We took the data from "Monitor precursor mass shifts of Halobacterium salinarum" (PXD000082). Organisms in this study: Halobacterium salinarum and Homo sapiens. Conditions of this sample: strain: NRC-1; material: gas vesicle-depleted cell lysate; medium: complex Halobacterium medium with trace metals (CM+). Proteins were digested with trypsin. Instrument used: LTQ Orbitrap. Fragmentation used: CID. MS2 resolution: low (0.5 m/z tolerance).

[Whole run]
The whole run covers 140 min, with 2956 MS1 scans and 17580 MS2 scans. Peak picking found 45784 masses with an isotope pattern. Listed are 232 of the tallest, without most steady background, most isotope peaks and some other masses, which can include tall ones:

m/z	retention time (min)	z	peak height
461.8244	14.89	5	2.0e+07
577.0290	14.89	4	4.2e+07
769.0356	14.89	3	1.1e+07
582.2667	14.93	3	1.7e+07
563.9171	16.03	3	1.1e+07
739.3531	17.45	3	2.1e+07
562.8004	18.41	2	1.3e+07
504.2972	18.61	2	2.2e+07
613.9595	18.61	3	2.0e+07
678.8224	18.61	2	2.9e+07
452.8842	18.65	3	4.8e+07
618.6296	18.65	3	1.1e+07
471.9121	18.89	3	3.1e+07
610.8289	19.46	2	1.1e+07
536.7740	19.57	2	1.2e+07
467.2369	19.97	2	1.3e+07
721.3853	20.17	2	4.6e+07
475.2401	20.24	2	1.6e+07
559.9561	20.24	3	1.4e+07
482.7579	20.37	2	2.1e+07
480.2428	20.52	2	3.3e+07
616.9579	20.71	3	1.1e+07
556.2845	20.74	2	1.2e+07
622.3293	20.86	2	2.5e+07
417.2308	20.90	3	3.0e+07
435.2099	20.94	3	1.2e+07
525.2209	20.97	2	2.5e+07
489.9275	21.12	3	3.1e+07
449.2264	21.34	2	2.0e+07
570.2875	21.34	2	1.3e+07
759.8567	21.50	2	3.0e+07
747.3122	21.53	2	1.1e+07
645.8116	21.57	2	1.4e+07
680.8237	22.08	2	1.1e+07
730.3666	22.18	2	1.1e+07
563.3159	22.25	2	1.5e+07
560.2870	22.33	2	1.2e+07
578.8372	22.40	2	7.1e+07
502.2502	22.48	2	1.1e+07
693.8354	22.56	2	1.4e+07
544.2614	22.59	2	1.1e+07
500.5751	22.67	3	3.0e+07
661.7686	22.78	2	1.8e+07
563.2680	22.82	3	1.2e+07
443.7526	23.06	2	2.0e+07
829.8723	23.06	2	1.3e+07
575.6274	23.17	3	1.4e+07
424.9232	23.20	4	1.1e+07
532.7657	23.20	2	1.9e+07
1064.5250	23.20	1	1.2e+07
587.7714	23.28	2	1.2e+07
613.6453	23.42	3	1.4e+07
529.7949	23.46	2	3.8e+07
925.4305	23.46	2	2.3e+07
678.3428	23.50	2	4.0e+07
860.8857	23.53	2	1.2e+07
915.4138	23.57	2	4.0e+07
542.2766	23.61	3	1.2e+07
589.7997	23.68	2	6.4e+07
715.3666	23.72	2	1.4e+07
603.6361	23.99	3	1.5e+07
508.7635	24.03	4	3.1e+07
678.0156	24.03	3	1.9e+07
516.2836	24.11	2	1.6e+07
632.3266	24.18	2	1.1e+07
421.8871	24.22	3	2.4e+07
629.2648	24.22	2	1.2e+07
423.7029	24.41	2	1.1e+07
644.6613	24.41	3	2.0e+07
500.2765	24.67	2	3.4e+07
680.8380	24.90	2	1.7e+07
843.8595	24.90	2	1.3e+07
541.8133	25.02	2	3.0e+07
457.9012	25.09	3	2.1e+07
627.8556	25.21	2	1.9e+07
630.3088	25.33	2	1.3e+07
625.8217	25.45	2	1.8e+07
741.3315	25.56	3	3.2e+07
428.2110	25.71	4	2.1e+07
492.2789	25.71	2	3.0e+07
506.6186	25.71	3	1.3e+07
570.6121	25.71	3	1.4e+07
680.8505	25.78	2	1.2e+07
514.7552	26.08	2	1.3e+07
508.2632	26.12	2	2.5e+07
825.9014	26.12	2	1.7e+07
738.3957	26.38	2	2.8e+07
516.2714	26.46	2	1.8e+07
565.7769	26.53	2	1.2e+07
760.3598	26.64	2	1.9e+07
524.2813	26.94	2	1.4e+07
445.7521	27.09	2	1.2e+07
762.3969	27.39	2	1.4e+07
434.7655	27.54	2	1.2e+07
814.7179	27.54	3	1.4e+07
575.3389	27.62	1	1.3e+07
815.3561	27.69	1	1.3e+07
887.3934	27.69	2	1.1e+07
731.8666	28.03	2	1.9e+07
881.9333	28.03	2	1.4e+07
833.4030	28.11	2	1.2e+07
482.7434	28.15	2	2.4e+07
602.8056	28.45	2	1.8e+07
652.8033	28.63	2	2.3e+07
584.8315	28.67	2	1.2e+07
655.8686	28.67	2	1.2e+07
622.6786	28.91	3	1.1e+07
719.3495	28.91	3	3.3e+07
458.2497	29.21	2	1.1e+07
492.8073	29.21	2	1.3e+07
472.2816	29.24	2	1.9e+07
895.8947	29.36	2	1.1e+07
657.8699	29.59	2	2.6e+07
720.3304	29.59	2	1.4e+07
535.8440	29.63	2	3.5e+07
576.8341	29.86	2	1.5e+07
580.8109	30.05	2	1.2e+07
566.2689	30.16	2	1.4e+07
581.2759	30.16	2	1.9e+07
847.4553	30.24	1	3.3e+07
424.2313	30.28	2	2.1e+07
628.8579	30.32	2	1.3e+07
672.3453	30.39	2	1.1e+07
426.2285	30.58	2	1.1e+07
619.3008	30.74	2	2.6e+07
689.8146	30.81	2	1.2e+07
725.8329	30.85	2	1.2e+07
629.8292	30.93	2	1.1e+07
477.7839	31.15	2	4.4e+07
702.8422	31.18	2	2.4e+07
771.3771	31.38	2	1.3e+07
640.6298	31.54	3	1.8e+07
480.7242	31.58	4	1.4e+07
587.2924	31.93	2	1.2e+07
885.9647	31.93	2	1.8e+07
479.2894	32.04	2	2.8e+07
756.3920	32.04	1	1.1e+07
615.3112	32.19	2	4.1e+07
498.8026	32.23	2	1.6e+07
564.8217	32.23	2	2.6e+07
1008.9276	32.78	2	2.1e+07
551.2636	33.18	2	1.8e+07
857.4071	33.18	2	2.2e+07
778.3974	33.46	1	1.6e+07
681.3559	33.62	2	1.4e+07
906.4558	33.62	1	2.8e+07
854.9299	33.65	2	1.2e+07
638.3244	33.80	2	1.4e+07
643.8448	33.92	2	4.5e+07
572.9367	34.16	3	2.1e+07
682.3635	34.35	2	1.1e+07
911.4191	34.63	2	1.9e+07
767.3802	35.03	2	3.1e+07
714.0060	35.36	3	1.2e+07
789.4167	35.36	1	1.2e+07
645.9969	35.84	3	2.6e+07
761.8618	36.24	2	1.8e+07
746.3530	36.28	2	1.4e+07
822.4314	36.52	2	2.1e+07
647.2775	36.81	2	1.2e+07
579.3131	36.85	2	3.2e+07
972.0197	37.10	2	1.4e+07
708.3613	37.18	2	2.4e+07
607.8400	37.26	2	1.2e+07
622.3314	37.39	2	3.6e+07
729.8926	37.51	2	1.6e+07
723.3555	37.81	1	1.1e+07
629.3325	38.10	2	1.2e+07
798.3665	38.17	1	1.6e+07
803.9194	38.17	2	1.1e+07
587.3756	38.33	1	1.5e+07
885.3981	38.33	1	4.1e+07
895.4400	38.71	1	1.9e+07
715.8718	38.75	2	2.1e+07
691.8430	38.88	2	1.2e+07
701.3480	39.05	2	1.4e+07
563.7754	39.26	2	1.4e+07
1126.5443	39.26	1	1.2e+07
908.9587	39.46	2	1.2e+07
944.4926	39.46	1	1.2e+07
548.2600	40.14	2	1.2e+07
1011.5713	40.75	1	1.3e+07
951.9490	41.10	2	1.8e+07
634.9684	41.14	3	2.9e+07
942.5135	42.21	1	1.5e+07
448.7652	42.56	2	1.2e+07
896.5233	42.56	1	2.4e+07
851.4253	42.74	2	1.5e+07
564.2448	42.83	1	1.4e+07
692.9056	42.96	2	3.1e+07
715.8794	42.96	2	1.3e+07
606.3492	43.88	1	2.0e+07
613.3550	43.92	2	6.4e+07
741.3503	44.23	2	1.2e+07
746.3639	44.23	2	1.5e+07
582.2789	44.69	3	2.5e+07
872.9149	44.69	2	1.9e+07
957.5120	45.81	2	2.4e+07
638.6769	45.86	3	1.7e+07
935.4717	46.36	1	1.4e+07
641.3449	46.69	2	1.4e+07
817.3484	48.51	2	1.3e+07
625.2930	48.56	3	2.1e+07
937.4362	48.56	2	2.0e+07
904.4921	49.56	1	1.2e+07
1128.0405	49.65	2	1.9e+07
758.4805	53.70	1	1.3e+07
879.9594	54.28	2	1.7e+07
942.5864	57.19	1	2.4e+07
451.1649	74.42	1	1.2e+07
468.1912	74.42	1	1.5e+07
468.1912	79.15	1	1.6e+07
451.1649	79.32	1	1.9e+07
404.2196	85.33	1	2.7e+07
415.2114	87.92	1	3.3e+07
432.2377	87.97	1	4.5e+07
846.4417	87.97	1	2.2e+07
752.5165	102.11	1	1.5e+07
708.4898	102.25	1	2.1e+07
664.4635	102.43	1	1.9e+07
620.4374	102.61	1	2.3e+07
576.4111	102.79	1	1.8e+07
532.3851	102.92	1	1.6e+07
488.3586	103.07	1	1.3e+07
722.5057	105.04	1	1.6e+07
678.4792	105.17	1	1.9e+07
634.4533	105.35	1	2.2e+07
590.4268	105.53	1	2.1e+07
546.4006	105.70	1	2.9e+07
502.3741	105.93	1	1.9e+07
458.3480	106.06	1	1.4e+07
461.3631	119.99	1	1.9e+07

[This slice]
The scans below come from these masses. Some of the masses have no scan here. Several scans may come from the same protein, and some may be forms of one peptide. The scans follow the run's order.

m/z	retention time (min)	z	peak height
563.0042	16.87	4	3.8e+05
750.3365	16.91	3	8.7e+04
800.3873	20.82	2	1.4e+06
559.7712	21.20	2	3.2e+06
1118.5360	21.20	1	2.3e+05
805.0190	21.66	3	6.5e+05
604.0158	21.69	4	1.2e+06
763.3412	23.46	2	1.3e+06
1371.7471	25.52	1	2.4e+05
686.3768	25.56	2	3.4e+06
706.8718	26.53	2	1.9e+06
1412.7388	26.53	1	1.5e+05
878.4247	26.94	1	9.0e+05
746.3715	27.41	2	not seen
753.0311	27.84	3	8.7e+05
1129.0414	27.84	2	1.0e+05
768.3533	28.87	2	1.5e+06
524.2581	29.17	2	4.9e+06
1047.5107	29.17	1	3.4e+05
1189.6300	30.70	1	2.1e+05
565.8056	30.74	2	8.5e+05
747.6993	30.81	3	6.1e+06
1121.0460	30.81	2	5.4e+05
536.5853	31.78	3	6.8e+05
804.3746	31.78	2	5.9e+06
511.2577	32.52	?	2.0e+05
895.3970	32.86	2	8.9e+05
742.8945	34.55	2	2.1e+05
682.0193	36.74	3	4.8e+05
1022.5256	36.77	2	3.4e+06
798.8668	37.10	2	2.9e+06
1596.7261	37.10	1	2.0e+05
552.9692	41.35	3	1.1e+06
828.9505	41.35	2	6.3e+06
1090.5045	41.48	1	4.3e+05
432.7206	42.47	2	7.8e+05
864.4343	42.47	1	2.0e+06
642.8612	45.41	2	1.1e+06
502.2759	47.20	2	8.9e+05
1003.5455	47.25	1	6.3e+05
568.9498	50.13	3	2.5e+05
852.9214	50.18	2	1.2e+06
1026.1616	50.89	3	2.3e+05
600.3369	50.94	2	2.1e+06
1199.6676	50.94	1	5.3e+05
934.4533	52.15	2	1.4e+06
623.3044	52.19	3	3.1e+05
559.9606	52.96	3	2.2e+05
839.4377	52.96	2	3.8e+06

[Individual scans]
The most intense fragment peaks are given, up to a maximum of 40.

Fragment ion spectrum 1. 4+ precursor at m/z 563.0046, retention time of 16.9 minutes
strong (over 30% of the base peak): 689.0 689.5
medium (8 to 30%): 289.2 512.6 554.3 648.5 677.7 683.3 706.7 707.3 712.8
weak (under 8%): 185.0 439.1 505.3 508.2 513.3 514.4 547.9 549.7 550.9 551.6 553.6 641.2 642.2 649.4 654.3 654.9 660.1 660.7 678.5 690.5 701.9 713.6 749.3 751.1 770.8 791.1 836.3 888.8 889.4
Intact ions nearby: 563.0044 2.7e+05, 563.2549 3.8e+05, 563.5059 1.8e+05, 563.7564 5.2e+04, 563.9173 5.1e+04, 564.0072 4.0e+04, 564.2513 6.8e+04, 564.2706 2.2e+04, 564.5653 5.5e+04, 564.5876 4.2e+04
First choice: LASGNEHWPNGHISEDTDNR (firm, 99%)
Protein: 2-oxoglutarate synthase subunit KorA (korA, Q9HQJ9)
Peak labels:
289.2 y2
505.3 y4
749.3 y6
836.3 y7
677.7 y12^2
514.4 y13^3
660.1 y17^3
689.0 y18^3
712.8 y19^3
185.0 b2
707.3 b13^2
751.1 b14^2
648.5 b18-18^3
683.3 y18-18^3 or y18-17^3

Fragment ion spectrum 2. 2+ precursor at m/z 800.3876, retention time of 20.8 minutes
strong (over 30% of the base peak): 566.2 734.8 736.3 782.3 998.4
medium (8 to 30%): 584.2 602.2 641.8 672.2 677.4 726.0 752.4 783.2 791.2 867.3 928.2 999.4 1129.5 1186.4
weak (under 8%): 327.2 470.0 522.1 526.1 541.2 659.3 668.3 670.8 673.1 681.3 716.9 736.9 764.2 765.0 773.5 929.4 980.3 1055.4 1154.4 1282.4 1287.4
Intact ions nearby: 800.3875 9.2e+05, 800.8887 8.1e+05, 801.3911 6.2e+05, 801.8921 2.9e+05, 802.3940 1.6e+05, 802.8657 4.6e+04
First choice: AGPSTGMPTKPEQADL (firm, 99%)
Protein: 2-oxoglutarate synthase subunit KorA (korA, Q9HQJ9)
Peak labels:
672.2 y6
998.4 y9
1129.5 y10
1186.4 y11
1287.4 y12
736.3 y14^2
602.2 b7
928.2 b10
1154.4 b12
1282.4 b13
641.8 b13^2
677.4 b14^2
734.8 b15^2
980.3 y9-18
584.2 b7-18
681.3 b8-18
782.3 b9-18 or y7-18
791.2 parent-18^2
673.1 y6 isotope
929.4 b10 isotope
999.4 y9 isotope

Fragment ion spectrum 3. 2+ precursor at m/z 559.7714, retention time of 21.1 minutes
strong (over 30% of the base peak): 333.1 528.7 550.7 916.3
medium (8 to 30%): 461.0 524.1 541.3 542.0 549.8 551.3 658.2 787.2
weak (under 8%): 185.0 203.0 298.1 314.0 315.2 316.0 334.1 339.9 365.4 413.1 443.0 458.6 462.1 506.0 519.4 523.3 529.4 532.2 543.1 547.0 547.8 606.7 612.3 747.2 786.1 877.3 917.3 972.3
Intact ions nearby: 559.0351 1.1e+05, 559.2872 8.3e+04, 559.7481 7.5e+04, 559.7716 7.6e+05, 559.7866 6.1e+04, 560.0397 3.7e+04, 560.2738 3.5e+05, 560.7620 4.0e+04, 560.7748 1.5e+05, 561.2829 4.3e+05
First choice: TTEEVPEWK (firm, 99%)
Protein: Large ribosomal subunit protein uL10 (rpl10, P13553)
Peak labels:
333.1 y2
462.1 y3
658.2 y5
787.2 y6
916.3 y7
458.6 y7^2
203.0 b2
461.0 b4
786.1 b7
972.3 b8
541.3 y4-18
185.0 b2-18
314.0 b3-18
443.0 b4-18
532.2 a5
542.0 b5-18 or y4-17
550.7 parent-18^2
917.3 y7 isotope

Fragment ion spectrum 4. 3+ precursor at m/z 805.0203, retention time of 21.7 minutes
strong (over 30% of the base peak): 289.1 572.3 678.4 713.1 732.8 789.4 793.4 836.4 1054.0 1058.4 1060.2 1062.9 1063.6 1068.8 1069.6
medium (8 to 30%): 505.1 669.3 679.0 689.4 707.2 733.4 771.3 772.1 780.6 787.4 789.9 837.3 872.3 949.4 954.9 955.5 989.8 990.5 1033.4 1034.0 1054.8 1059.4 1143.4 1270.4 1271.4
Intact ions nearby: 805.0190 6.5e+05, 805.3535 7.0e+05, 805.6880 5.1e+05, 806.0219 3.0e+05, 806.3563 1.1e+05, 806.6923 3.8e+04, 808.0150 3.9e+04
Relative to scan 1, this peptide measures about 164.05 Da heavier. Shared peaks include scan 1's y2, y4, y7, y18^3 and y19^3. Shifted by that mass, divided by the ion's charge: that scan's b13^2 to 789.4 (b14^2 here).
First choice: YLASGNEHWPN[+0.9840]GHISEDTDNR (good, 95%)
Protein: 2-oxoglutarate synthase subunit KorA (korA, Q9HQJ9)
Peak labels:
289.1 y2
505.1 y4
836.4 y7
949.4 y8
1143.4 y10
572.3 y10^2
678.4 y12^2
771.3 y13^2
989.8 y17^2
1033.4 y18^2
689.4 y18^3
1068.8 y19^2
713.1 y19^3
872.3 b8
1058.4 b9
1270.4 b11
732.8 b13^2
789.4 b14^2
954.9 b17^2
1062.9 b19^2
669.3 y12-18^2
1054.0 b19-18^2
837.3 y7 isotope
1059.4 b9 isotope
1271.4 b11 isotope

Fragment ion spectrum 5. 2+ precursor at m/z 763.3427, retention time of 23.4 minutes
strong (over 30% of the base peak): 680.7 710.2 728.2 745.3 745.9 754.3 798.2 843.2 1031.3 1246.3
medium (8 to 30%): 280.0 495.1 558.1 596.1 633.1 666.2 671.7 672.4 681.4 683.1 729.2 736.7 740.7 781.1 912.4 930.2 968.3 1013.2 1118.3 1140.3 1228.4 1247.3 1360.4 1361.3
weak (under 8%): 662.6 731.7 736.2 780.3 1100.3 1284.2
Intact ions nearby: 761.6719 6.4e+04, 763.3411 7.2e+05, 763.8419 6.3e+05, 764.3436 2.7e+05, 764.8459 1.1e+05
First choice: IAGGSGDGIDSTSQNF (firm, 99%)
Protein: 2-oxoglutarate synthase subunit KorA (korA, Q9HQJ9)
Peak labels:
280.0 y2
495.1 y4
596.1 y5
683.1 y6
798.2 y7
968.3 y9
1140.3 y11
558.1 b7
728.2 b9
843.2 b10
930.2 b11
1031.3 b12
1118.3 b13
1246.3 b14
1360.4 b15
666.2 y6-17
780.3 y7-18
781.1 y7-17
710.2 b9-18
912.4 b11-18
1013.2 b12-18
1100.3 b13-18
1228.4 b14-18
754.3 parent-18^2
729.2 b9 isotope
1247.3 b14 isotope

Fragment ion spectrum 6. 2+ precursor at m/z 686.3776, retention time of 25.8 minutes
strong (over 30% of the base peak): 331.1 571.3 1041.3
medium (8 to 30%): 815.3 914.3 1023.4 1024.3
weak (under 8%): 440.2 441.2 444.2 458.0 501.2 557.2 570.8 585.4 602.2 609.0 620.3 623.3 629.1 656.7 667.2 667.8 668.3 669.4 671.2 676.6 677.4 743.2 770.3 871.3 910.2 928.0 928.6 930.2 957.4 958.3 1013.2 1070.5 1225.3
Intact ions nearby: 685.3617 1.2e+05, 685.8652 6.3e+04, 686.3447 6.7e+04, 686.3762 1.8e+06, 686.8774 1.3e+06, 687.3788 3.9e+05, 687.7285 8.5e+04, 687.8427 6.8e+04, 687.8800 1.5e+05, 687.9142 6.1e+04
First choice: DSVGVVNVTGIPSK (firm, 99%)
Protein: Large ribosomal subunit protein uL10 (rpl10, P13553)
Peak labels:
331.1 y3
444.2 y4
501.2 y5
602.2 y6
815.3 y8
914.3 y9
1070.5 y11
585.4 y12^2
458.0 b5
557.2 b6
671.2 b7
770.3 b8
871.3 b9
1041.3 b11
440.2 b5-18
1023.4 b11-18
441.2 b5-18 isotope
1024.3 b11-18 isotope

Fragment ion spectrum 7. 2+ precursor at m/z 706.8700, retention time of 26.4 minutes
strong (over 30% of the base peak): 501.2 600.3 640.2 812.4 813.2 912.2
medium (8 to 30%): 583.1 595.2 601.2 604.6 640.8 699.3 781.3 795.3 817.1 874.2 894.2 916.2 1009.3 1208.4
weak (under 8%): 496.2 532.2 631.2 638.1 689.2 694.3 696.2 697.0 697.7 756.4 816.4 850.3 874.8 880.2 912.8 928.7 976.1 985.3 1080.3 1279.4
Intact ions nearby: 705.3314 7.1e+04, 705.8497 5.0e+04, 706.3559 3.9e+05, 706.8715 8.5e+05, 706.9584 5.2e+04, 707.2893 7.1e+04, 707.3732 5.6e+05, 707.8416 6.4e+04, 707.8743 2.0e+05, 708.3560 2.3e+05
First choice: DVADTVIVVPNDR (good, 90%)
Protein: Cell division protein FtsZ 1 (ftsZ1, Q9HS71)
Peak labels:
501.2 y4
600.3 y5
699.3 y6
812.4 y7
813.2 b8
583.1 b6-18
696.2 b7-18
795.3 b8-18
697.7 parent-18^2

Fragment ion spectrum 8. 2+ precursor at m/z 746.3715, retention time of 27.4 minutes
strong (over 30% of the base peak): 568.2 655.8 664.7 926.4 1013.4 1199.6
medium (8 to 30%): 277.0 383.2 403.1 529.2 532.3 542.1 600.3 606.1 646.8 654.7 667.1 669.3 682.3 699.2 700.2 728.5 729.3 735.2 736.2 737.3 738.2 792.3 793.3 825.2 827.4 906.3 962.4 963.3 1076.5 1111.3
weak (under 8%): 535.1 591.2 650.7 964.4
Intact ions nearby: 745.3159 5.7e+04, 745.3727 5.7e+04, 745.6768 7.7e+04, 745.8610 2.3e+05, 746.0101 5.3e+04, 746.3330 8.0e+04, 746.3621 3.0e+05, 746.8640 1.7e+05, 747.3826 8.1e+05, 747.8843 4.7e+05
First choice: GGVAMIGLGEADSDAK picked at isotope +1 (fair, 65%); alternatively something else (speculative, 35%)
Protein: Cell division protein FtsZ 1 (ftsZ1, Q9HS71), if the peptide is right
Peak labels:
535.1 y5
606.1 y6
735.2 y7
792.3 y8
962.4 y10
529.2 b6
699.2 b8
403.1 y4-17
568.2 b7-18
738.2 b9-18

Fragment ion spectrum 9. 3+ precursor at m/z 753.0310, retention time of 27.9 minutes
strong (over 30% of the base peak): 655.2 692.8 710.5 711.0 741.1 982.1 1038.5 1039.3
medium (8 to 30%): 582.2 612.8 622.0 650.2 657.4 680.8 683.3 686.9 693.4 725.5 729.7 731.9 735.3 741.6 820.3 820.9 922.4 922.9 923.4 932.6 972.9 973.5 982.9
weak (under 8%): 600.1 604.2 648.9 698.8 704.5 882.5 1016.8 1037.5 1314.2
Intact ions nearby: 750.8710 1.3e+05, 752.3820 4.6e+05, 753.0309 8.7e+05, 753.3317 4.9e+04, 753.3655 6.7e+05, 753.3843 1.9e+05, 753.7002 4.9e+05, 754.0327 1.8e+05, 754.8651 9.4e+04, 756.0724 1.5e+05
First choice: AGPSTGM[+15.9949]PTKPEQADLEHVLY (good, 90%)
Protein: 2-oxoglutarate synthase subunit KorA (korA, Q9HQJ9)
Peak labels:
657.4 y11^2
820.3 y14^2
922.4 y16^2
1016.8 y18^2
710.5 y19^3
729.7 y20^3
650.2 b13^2
932.6 b18^2
622.0 b18^3
982.1 b19^2
655.2 b19^3
1038.5 b20^2
692.8 b20^3
972.9 y17^2 or b19-18^2

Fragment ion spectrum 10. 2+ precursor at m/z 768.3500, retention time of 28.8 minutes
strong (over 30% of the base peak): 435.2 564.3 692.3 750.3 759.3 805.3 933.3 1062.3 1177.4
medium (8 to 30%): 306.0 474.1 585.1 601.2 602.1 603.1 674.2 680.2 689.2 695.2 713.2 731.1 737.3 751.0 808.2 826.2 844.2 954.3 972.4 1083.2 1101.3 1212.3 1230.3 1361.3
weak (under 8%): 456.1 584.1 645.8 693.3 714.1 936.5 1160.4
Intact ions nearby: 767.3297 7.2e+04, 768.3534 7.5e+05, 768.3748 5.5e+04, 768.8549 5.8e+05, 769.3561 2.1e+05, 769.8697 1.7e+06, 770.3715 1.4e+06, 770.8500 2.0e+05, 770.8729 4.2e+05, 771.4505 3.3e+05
First choice: GTSIDEQIQEEMR (good, 90%)
Protein: Cell division protein FtsZ 1 (ftsZ1, Q9HS71)
Peak labels:
306.0 y2
435.2 y3
564.3 y4
692.3 y5
805.3 y6
933.3 y7
1062.3 y8
1177.4 y9
645.8 y10^2
689.2 y11^2
474.1 b5
731.1 b7
844.2 b8
972.4 b9
1101.3 b10
1230.3 b11
1361.3 b12
674.2 y5-18
1160.4 y9-17
680.2 y11-18^2
456.1 b5-18
585.1 b6-18
713.2 b7-18
826.2 b8-18
954.3 b9-18
1083.2 b10-18
1212.3 b11-18
759.3 parent-18^2
693.3 y5 isotope

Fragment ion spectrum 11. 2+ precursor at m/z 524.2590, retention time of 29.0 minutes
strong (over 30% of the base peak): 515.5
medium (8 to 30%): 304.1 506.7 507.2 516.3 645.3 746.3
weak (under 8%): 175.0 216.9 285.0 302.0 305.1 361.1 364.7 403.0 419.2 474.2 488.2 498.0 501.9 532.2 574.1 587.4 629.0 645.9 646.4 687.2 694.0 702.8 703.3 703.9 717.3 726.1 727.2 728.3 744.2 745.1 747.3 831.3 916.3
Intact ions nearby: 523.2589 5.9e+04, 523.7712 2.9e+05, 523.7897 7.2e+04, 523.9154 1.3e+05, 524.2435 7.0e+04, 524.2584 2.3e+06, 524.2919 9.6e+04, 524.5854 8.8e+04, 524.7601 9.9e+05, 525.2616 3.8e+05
First choice: TDDELIWR (good, 95%)
Protein: 2-oxoglutarate synthase subunit KorA (korA, Q9HQJ9)
Peak labels:
175.0 y1
361.1 y2
474.2 y3
587.4 y4
831.3 y6
216.9 b2
574.1 b5
687.2 b6
304.1 a3
515.5 parent-18^2

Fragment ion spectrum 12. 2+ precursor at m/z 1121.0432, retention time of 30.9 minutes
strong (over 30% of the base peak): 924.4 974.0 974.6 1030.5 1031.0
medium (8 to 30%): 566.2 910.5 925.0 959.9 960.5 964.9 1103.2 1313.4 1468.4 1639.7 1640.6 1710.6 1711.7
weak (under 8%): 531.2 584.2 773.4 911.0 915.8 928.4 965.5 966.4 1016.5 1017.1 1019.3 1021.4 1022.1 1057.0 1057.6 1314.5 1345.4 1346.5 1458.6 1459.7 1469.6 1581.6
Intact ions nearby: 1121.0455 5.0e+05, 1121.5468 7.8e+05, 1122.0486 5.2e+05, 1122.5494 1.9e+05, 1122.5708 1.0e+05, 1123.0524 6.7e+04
Compared with scan 9, this peptide measures about 16.00 Da lighter. Moved by the same mass, divided by the ion's charge: scan 9's b18^2 to 924.4, b19^2 to 974.0, b20^2 to 1030.5.
First choice: AGPSTGMPTKPEQADLEHVLY (firm, 99%)
Protein: 2-oxoglutarate synthase subunit KorA (korA, Q9HQJ9)
Peak labels:
531.2 y4
773.4 y6
1313.4 y11
1639.7 y14
964.9 y17^2
1057.0 y19^2
928.4 b10
1468.4 b15
1581.6 b16
1710.6 b17
924.4 b18^2
974.0 b19^2
1030.5 b20^2
584.2 b7-18
910.5 b10-18
1314.5 y11 isotope
1469.6 b15 isotope
1640.6 y14 isotope
1711.7 b17 isotope

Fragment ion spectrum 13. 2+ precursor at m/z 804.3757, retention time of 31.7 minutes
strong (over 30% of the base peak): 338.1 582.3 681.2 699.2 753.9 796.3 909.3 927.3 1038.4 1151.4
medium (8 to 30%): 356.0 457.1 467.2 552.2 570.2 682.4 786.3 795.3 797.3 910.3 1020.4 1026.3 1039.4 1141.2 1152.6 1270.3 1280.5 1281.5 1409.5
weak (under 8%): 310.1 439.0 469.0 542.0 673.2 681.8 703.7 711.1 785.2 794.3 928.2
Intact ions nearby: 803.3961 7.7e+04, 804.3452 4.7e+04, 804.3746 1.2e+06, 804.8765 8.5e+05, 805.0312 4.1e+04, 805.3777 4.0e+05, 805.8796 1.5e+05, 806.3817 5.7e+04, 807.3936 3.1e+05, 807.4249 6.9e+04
First choice: TPEELEIDVDEYR (firm, 99%)
Protein: Large ribosomal subunit protein uL10 (rpl10, P13553)
Peak labels:
338.1 y2
467.2 y3
582.3 y4
681.2 y5
796.3 y6
909.3 y7
1038.4 y8
1151.4 y9
1280.5 y10
1409.5 y11
753.9 y12^2
457.1 b4
570.2 b5
699.2 b6
927.3 b8
1026.3 b9
1020.4 y8-18
310.1 b3-18
439.0 b4-18
552.2 b5-18
794.3 b7-18
795.3 parent-18^2
797.3 y6 isotope
910.3 y7 isotope
928.2 b8 isotope
1039.4 y8 isotope
1152.6 y9 isotope
1281.5 y10 isotope

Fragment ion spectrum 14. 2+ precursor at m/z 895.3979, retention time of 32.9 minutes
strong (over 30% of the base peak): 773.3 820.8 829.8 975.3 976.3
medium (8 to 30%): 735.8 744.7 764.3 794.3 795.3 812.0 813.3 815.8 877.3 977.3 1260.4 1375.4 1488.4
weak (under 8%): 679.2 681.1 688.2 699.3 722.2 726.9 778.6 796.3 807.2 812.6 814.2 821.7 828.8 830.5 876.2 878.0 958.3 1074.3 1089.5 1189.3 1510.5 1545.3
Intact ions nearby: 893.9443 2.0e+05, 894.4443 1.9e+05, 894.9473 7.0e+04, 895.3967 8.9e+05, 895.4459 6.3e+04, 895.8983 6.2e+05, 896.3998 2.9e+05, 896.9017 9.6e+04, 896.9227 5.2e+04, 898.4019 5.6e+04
First choice: DQQTHYGDEDADIGLI (firm, 99%)
Protein: 2-oxoglutarate synthase subunit KorA (korA, Q9HQJ9)
Peak labels:
1074.3 b9
1189.3 b10
1260.4 b11
1375.4 b12
688.2 b12^2
1488.4 b13
744.7 b13^2
1545.3 b14
829.8 b15^2
699.3 y7-17
828.8 y15-18^2
735.8 b13-18^2
764.3 b14-18^2
820.8 b15-18^2
773.3 b6 or b14^2

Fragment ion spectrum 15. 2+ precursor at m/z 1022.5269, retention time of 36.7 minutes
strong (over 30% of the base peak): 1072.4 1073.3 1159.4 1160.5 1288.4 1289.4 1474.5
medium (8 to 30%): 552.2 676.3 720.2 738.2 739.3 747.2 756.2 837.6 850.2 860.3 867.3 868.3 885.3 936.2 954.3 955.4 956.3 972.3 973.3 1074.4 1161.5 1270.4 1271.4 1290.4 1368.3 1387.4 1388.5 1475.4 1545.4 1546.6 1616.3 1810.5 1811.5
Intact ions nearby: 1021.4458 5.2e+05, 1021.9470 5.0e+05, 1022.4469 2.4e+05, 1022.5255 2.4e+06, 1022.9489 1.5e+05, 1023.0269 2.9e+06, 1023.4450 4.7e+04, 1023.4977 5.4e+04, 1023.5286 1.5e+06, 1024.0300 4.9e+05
First choice: SLGLQASVESPDLADDLVSK (firm, 99%)
Protein: Large ribosomal subunit protein uL10 (rpl10, P13553)
Peak labels:
676.3 y6
747.2 y7
860.3 y8
1072.4 y10
1159.4 y11
1288.4 y12
1387.4 y13
1474.5 y14
1545.4 y15
756.2 b8
885.3 b9
972.3 b10
1270.4 y12-18
552.2 b6-18
738.2 b8-18
867.3 b9-18
954.3 b10-18
955.4 b10-18 isotope
973.3 b10 isotope
1073.3 y10 isotope
1160.5 y11 isotope
1289.4 y12 isotope
1388.5 y13 isotope
1475.4 y14 isotope
1546.6 y15 isotope

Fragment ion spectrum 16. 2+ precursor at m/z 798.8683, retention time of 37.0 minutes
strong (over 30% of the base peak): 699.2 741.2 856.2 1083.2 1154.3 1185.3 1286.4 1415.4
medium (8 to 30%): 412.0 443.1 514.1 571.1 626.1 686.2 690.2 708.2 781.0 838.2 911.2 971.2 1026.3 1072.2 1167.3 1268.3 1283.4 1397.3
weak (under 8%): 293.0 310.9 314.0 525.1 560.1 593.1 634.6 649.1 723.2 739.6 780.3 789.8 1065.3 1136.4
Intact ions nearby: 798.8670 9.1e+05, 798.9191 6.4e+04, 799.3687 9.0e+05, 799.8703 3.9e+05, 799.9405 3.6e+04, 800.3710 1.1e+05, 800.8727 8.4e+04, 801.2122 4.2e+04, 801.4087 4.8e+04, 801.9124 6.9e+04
First choice: ALEEAGDGLDTLTEY (firm, 99%)
Protein: Large ribosomal subunit protein uL10 (rpl10, P13553)
Peak labels:
310.9 y2
412.0 y3
525.1 y4
626.1 y5
741.2 y6
911.2 y8
1026.3 y9
1083.2 y10
1154.3 y11
1283.4 y12
314.0 b3
443.1 b4
514.1 b5
571.1 b6
686.2 b7
856.2 b9
971.2 b10
1072.2 b11
1185.3 b12
1286.4 b13
1415.4 b14
293.0 y2-18
723.2 y6-18
1065.3 y10-18
1136.4 y11-18
838.2 b9-18
1167.3 b12-18
1268.3 b13-18
1397.3 b14-18
789.8 parent-18^2

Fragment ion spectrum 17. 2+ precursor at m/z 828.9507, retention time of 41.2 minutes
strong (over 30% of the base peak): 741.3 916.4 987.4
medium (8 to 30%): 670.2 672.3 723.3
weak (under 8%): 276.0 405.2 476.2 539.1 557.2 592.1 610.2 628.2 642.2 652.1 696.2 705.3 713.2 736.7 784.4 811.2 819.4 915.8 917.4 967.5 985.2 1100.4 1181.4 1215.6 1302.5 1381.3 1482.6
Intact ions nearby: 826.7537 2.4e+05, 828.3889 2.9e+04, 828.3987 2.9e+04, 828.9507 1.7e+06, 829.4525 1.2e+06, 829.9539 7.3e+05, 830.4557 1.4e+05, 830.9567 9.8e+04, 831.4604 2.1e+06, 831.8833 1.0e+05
First choice: ALGISDLAPFPVAETR (firm, 99%)
Protein: 2-oxoglutarate synthase subunit KorA (korA, Q9HQJ9)
Peak labels:
276.0 y2
405.2 y3
476.2 y4
672.3 y6
819.4 y7
916.4 y8
987.4 y9
1100.4 y10
1215.6 y11
1302.5 y12
670.2 b7
741.3 b8
985.2 b10
1181.4 b12
1482.6 b15
539.1 b6-18
723.3 b8-18
642.2 a7
713.2 a8
917.4 y8 isotope

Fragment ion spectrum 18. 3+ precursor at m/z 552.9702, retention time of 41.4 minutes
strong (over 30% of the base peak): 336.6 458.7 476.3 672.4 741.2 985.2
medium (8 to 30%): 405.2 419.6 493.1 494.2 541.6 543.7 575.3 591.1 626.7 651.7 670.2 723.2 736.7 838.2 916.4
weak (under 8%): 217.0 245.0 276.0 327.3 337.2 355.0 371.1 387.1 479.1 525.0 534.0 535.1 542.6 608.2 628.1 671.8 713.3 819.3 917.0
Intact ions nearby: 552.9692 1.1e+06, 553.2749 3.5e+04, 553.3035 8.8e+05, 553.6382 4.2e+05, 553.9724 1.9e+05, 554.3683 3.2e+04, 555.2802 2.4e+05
Same neutral mass as scan 17, in a different charge state and at about the same time. Shared peaks include that scan's b8, b10, y2, y3, y4, y6, y7 and y8.
First choice: ALGISDLAPFPVAETR (firm, 99%)
Protein: 2-oxoglutarate synthase subunit KorA (korA, Q9HQJ9)
Peak labels:
276.0 y2
405.2 y3
476.3 y4
575.3 y5
672.4 y6
336.6 y6^2
819.3 y7
916.4 y8
458.7 y8^2
494.2 y9^2
608.2 y11^2
651.7 y12^2
736.7 y14^2
355.0 b4
670.2 b7
741.2 b8
371.1 b8^2
838.2 b9
419.6 b9^2
985.2 b10
493.1 b10^2
591.1 b12^2
626.7 b13^2
387.1 y3-18
723.2 b8-18
541.6 b11^2 or y10-18^2

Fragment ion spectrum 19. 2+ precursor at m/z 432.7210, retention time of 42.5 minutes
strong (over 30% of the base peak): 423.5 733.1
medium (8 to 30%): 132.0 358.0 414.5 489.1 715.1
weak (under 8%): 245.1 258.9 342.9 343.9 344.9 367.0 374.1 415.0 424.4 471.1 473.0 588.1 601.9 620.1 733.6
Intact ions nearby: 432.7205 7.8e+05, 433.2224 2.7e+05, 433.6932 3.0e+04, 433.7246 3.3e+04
First choice: EFVDELL (firm, 99%)
Protein: DNA-directed RNA polymerase subunit Rpo4 (rpoF, Q9HQG9)
Peak labels:
132.0 y1
245.1 y2
374.1 y3
489.1 y4
620.1 b5
733.1 b6
471.1 y4-18
358.0 b3-18
473.0 b4-18
715.1 b6-18
423.5 parent-18^2

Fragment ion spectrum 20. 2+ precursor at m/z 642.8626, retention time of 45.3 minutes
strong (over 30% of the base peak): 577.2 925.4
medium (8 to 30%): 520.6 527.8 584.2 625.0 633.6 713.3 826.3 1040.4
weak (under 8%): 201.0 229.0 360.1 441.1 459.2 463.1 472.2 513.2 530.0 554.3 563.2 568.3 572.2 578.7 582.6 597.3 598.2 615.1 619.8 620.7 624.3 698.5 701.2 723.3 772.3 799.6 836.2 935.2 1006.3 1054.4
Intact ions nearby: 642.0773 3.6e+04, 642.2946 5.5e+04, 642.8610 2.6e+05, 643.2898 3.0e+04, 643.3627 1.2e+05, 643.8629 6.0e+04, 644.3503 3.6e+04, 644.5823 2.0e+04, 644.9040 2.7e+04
First choice: RQEVAELVDLL (firm, 99%)
Protein: Large ribosomal subunit protein uL10 (rpl10, P13553)
Peak labels:
360.1 y3
459.2 y4
572.2 y5
701.2 y6
772.3 y7
513.2 b4
584.2 b5
713.3 b6
826.3 b7
925.4 b8
463.1 b8^2
1040.4 b9
520.6 b9^2
577.2 b10^2
441.1 y4-18
554.3 y5-18
633.6 parent-18^2

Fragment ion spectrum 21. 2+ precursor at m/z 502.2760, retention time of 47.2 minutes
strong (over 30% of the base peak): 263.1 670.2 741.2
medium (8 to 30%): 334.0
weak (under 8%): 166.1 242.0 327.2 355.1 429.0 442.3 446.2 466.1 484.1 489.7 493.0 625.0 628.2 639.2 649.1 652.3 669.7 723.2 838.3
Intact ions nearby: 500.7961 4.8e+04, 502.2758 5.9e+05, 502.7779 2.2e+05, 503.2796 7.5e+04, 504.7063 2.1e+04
Relative to scan 17, the neutral mass is about 653.35 Da lighter. Recurring here: scan 17's b7 and b8. Shifted by that mass: that scan's y8 to 263.1 (y2 here), y9 to 334.0 (y3 here), y12 to 649.1 (y6 here).
First choice: ALGISDLAPF (firm, 99%)
Protein: 2-oxoglutarate synthase subunit KorA (korA, Q9HQJ9)
Peak labels:
263.1 y2
334.0 y3
649.1 y6
355.1 b4
442.3 b5
670.2 b7
741.2 b8
838.3 b9
723.2 b8-18
493.0 parent-18^2

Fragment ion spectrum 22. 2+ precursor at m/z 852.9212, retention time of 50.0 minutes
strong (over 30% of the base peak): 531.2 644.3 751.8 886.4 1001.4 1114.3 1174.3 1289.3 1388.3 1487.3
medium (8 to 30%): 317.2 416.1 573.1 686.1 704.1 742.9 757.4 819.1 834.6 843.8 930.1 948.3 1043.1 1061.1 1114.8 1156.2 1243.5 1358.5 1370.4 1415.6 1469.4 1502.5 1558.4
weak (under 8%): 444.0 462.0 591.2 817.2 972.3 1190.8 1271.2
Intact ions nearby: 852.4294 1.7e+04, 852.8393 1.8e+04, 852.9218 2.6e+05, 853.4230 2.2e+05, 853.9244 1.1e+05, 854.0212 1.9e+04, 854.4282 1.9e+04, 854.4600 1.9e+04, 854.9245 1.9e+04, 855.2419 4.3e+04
First choice: AMSGDELDEILDVVAK (firm, 99%)
Protein: DNA-directed RNA polymerase subunit Rpo4 (rpoF, Q9HQG9)
Peak labels:
317.2 y3
416.1 y4
531.2 y5
644.3 y6
757.4 y7
886.4 y8
1001.4 y9
1114.3 y10
1243.5 y11
1358.5 y12
1415.6 y13
1502.5 y14
751.8 y14^2
817.2 y15^2
462.0 b5
591.2 b6
704.1 b7
819.1 b8
948.3 b9
1061.1 b10
1174.3 b11
1289.3 b12
1388.3 b13
1487.3 b14
1558.4 b15
742.9 y14-18^2
444.0 b5-18
573.1 b6-18
686.1 b7-18
930.1 b9-18
1043.1 b10-18
1156.2 b11-18
1271.2 b12-18
1370.4 b13-18
1469.4 b14-18
843.8 parent-18^2

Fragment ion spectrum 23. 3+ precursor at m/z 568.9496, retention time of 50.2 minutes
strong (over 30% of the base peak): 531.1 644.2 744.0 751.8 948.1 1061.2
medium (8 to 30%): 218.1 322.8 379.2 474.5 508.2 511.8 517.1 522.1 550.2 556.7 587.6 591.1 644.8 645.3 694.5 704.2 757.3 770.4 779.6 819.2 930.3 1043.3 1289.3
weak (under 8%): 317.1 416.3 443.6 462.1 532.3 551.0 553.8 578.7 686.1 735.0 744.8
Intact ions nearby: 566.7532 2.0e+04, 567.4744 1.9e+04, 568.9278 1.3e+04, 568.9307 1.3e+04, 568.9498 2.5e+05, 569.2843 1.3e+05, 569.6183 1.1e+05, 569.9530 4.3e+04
Same neutral mass as scan 22, in a different charge state and at about the same time. Shared peaks include that scan's b10, b12, y3, y4, y5, y6, y7 and y14^2.
First choice: AMSGDELDEILDVVAK (firm, 99%)
Protein: DNA-directed RNA polymerase subunit Rpo4 (rpoF, Q9HQG9)
Peak labels:
218.1 y2
317.1 y3
416.3 y4
531.1 y5
644.2 y6
322.8 y6^2
757.3 y7
379.2 y7^2
443.6 y8^2
751.8 y14^2
462.1 b5
591.1 b6
704.2 b7
819.2 b8
948.1 b9
474.5 b9^2
1061.2 b10
587.6 b11^2
1289.3 b12
694.5 b13^2
744.0 b14^2
779.6 b15^2
1043.3 b10-18
522.1 b10-18^2
578.7 b11-18^2
735.0 b14-18^2

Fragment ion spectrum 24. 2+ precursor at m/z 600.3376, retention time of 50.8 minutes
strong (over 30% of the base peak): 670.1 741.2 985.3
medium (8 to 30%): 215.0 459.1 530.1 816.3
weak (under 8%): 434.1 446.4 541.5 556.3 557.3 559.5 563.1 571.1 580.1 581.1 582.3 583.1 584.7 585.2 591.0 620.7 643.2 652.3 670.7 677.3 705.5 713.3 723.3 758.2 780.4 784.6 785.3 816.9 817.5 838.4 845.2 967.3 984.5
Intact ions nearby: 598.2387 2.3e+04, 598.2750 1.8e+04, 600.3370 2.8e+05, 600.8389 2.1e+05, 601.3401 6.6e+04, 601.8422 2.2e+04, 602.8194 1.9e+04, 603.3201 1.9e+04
Relative to scan 21, the neutral mass is about 196.12 Da heavier. Recurring here: scan 21's b7, b8 and b9. Shifted by that mass: that scan's y2 to 459.1 (y4 here), y3 to 530.1 (y5 here), y6 to 845.2 (y8 here).
First choice: ALGISDLAPFPV (firm, 99%)
Protein: 2-oxoglutarate synthase subunit KorA (korA, Q9HQJ9)
Peak labels:
215.0 y2
459.1 y4
530.1 y5
643.2 y6
758.2 y7
845.2 y8
557.3 b6
670.1 b7
741.2 b8
838.4 b9
985.3 b10
652.3 b7-18
723.3 b8-18
967.3 b10-18

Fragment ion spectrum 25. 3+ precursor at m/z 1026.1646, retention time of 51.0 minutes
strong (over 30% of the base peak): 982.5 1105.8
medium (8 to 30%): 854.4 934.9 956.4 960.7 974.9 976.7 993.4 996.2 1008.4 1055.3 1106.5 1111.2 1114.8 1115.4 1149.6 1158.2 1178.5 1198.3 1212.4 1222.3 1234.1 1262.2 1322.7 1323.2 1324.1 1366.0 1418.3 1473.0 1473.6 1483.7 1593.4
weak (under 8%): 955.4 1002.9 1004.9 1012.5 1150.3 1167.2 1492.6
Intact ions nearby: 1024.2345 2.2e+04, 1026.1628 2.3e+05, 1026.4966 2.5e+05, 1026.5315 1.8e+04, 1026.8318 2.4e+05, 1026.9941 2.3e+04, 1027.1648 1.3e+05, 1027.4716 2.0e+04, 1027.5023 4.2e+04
First choice: IQEGSIQVLDDSVVTEEGETVSDDVSNVL (tentative, 60%); alternatively something else (tentative, 40%)
Protein: Large ribosomal subunit protein uL10 (rpl10, P13553), if the peptide is right
Peak labels:
1234.1 y12
1492.6 y14
1593.4 y15
1198.3 b11
1483.7 b14
1114.8 b21^2
1158.2 b22^2
1323.2 b25^2
1473.0 b28^2
1105.8 b21-18^2
1149.6 b22-18^2

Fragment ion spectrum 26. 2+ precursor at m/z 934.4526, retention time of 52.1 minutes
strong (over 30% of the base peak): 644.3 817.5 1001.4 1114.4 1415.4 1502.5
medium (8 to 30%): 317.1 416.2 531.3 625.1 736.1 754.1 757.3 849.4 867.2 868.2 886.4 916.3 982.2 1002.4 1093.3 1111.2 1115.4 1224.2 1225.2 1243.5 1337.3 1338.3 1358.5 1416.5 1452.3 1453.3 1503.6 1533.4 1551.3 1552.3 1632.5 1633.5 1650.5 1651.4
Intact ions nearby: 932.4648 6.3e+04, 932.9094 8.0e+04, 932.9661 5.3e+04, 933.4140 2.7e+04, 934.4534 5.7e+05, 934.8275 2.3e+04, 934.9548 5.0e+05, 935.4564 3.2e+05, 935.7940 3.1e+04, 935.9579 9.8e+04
Compared with scan 22, this peptide measures about 163.06 Da heavier. The peaks in common include that scan's y8, y9, y10, y11, y12, y13, y14 and y15^2. Shifted by that mass: scan 22's b5 to 625.1 (b6 here), b6 to 754.1 (b7 here), b7 to 867.2 (b8 here), b8 to 982.2 (b9 here), b9 to 1111.2 (b10 here).
First choice: YAMSGDELDEILDVVAK (firm, 99%)
Protein: DNA-directed RNA polymerase subunit Rpo4 (rpoF, Q9HQG9)
Peak labels:
317.1 y3
416.2 y4
531.3 y5
644.3 y6
757.3 y7
886.4 y8
1001.4 y9
1114.4 y10
1243.5 y11
1358.5 y12
1415.4 y13
1502.5 y14
817.5 y15^2
625.1 b6
754.1 b7
867.2 b8
982.2 b9
1111.2 b10
1224.2 b11
1337.3 b12
1452.3 b13
1551.3 b14
1650.5 b15
736.1 b7-18
1093.3 b10-18
1533.4 b14-18
1632.5 b15-18
868.2 b8 isotope
1002.4 y9 isotope
1115.4 y10 isotope
1225.2 b11 isotope
1338.3 b12 isotope
1416.5 y13 isotope
1453.3 b13 isotope
1503.6 y14 isotope
1552.3 b14 isotope
1651.4 b15 isotope

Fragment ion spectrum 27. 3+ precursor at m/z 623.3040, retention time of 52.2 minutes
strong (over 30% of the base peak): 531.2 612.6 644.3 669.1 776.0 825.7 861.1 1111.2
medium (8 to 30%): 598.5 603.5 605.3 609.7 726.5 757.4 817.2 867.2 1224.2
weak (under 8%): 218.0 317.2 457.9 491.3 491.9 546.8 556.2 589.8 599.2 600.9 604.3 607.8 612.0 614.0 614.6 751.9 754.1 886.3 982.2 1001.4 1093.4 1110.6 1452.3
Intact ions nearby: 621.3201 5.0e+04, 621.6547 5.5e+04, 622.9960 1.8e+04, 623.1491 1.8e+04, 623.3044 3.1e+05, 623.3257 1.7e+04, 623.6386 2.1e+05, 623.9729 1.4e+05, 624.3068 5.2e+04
The same neutral mass as scan 26, in a different charge state and at about the same time. The peaks in common include scan 26's b10, b11, y3, y5, y6, y7, y8 and y9.
First choice: YAMSGDELDEILDVVAK (firm, 99%)
Protein: DNA-directed RNA polymerase subunit Rpo4 (rpoF, Q9HQG9)
Peak labels:
218.0 y2
317.2 y3
531.2 y5
644.3 y6
757.4 y7
886.3 y8
1001.4 y9
751.9 y14^2
754.1 b7
867.2 b8
982.2 b9
1111.2 b10
556.2 b10^2
1224.2 b11
612.6 b11^2
669.1 b12^2
726.5 b13^2
776.0 b14^2
825.7 b15^2
861.1 b16^2
1093.4 b10-18
603.5 b11-18^2
817.2 y15^2 or b15-18^2

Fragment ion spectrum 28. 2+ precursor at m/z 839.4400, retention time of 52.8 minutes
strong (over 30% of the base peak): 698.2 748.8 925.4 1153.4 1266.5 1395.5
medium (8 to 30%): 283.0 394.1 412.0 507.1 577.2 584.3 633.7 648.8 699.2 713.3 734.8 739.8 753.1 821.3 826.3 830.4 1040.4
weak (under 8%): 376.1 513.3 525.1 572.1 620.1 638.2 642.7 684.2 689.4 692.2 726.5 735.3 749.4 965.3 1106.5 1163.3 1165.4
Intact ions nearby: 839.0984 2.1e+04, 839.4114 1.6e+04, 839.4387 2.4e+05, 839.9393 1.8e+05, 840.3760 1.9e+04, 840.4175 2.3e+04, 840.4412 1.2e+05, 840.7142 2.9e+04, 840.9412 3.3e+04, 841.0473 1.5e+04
Compared with scan 20, this peptide measures about 393.15 Da heavier. Recurring here: scan 20's b4, b5, b6, b7, b8, b9 and b10^2. Shifted by that mass: that scan's y3 to 753.1 (y6 here), y5 to 965.3 (y8 here), y7 to 1165.4 (y10 here).
First choice: RQEVAELVDLLETY (firm, 99%)
Protein: Large ribosomal subunit protein uL10 (rpl10, P13553)
Peak labels:
283.0 y2
412.0 y3
525.1 y4
638.2 y5
753.1 y6
965.3 y8
1165.4 y10
513.3 b4
584.3 b5
713.3 b6
826.3 b7
925.4 b8
1040.4 b9
1153.4 b10
577.2 b10^2
1266.5 b11
633.7 b11^2
1395.5 b12
698.2 b12^2
748.8 b13^2
394.1 y3-18
507.1 y4-18
620.1 y5-18
735.3 y6-18
739.8 b13-18^2
830.4 parent-18^2

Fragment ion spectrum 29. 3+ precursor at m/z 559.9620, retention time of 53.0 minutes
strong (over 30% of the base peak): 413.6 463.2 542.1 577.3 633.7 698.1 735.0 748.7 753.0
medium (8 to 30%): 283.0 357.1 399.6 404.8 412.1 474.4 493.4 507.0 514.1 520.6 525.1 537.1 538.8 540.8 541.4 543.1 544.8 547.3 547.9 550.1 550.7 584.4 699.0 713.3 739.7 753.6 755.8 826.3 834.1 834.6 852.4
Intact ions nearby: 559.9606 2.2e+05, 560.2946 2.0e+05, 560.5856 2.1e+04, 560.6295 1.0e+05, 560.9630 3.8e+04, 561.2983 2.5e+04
Same neutral mass as scan 28, at another charge and at about the same time. Recurring here: scan 28's b7, b10^2, b11^2, b12^2, b13^2, y2, y3 and y4.
First choice: RQEVAELVDLLETY (firm, 99%)
Protein: Large ribosomal subunit protein uL10 (rpl10, P13553)
Peak labels:
283.0 y2
412.1 y3
525.1 y4
852.4 y7
713.3 b6
357.1 b6^2
826.3 b7
413.6 b7^2
463.2 b8^2
520.6 b9^2
577.3 b10^2
633.7 b11^2
698.1 b12^2
748.7 b13^2
404.8 b7-18^2

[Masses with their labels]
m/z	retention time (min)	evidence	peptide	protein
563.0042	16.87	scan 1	LASGNEHWPNGHISEDTDNR	korA
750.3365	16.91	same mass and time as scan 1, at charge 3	LASGNEHWPNGHISEDTDNR	korA
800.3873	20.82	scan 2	AGPSTGMPTKPEQADL	korA
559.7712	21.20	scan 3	TTEEVPEWK	rpl10
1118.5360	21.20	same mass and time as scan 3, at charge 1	TTEEVPEWK	rpl10
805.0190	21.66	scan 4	YLASGNEHWPN[+0.9840]GHISEDTDNR	korA
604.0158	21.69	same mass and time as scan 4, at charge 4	YLASGNEHWPN[+0.9840]GHISEDTDNR	korA
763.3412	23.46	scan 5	IAGGSGDGIDSTSQNF	korA
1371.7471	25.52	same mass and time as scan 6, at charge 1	DSVGVVNVTGIPSK	rpl10
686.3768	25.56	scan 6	DSVGVVNVTGIPSK	rpl10
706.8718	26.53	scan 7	DVADTVIVVPNDR	ftsZ1
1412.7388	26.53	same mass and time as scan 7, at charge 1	DVADTVIVVPNDR	ftsZ1
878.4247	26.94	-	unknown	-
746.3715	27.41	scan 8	GGVAMIGLGEADSDAK picked at isotope +1 (uncertain)	ftsZ1, if the peptide is right
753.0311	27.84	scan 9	AGPSTGM[+15.9949]PTKPEQADLEHVLY	korA
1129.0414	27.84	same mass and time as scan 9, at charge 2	AGPSTGM[+15.9949]PTKPEQADLEHVLY	korA
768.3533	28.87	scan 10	GTSIDEQIQEEMR	ftsZ1
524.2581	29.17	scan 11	TDDELIWR	korA
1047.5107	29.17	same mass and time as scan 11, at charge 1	TDDELIWR	korA
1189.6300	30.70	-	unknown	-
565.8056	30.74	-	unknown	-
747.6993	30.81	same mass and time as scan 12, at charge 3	AGPSTGMPTKPEQADLEHVLY	korA
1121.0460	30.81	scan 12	AGPSTGMPTKPEQADLEHVLY	korA
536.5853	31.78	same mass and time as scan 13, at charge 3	TPEELEIDVDEYR	rpl10
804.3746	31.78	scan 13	TPEELEIDVDEYR	rpl10
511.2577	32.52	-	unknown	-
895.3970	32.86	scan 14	DQQTHYGDEDADIGLI	korA
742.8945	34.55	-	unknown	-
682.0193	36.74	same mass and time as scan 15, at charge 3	SLGLQASVESPDLADDLVSK	rpl10
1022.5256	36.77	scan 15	SLGLQASVESPDLADDLVSK	rpl10
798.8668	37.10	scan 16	ALEEAGDGLDTLTEY	rpl10
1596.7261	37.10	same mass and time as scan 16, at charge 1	ALEEAGDGLDTLTEY	rpl10
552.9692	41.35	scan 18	ALGISDLAPFPVAETR	korA
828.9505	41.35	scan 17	ALGISDLAPFPVAETR	korA
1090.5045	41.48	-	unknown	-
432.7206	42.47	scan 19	EFVDELL	rpoF
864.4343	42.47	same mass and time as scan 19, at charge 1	EFVDELL	rpoF
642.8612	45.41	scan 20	RQEVAELVDLL	rpl10
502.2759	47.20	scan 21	ALGISDLAPF	korA
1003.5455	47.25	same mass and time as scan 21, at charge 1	ALGISDLAPF	korA
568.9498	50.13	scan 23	AMSGDELDEILDVVAK	rpoF
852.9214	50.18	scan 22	AMSGDELDEILDVVAK	rpoF
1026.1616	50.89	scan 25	IQEGSIQVLDDSVVTEEGETVSDDVSNVL (uncertain)	rpl10, if the peptide is right
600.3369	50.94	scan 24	ALGISDLAPFPV	korA
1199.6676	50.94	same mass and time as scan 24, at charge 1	ALGISDLAPFPV	korA
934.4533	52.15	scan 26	YAMSGDELDEILDVVAK	rpoF
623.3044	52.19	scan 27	YAMSGDELDEILDVVAK	rpoF
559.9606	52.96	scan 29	RQEVAELVDLLETY	rpl10
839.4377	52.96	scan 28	RQEVAELVDLLETY	rpl10

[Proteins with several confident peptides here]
- Scans 1, 2, 4, 5, 9, 11, 12, 14, 17, 18, 21 and 24: 10 peptides of 2-oxoglutarate synthase subunit KorA (korA, Q9HQJ9). These scans cover residues 14-37, 336-356, 465-485, 507-522 and 547-562 of its 640 residues.
- Scans 3, 6, 13, 15, 16, 20, 28 and 29: 7 peptides of Large ribosomal subunit protein uL10 (rpl10, P13553). These scans cover residues 8-44, 70-84, 204-216 and 254-273 of its 352 residues. Scan 25 may belong here too.
- Scans 7 and 10: 2 peptides of Cell division protein FtsZ 1 (ftsZ1, Q9HS71). These scans cover residues 196-208 and 334-346 of its 396 residues. Scan 8 may belong here too.
- Scans 19, 22, 23, 26 and 27: 3 peptides of DNA-directed RNA polymerase subunit Rpo4 (rpoF, Q9HQG9). These scans cover residues 61-67 and 101-117 of its 119 residues.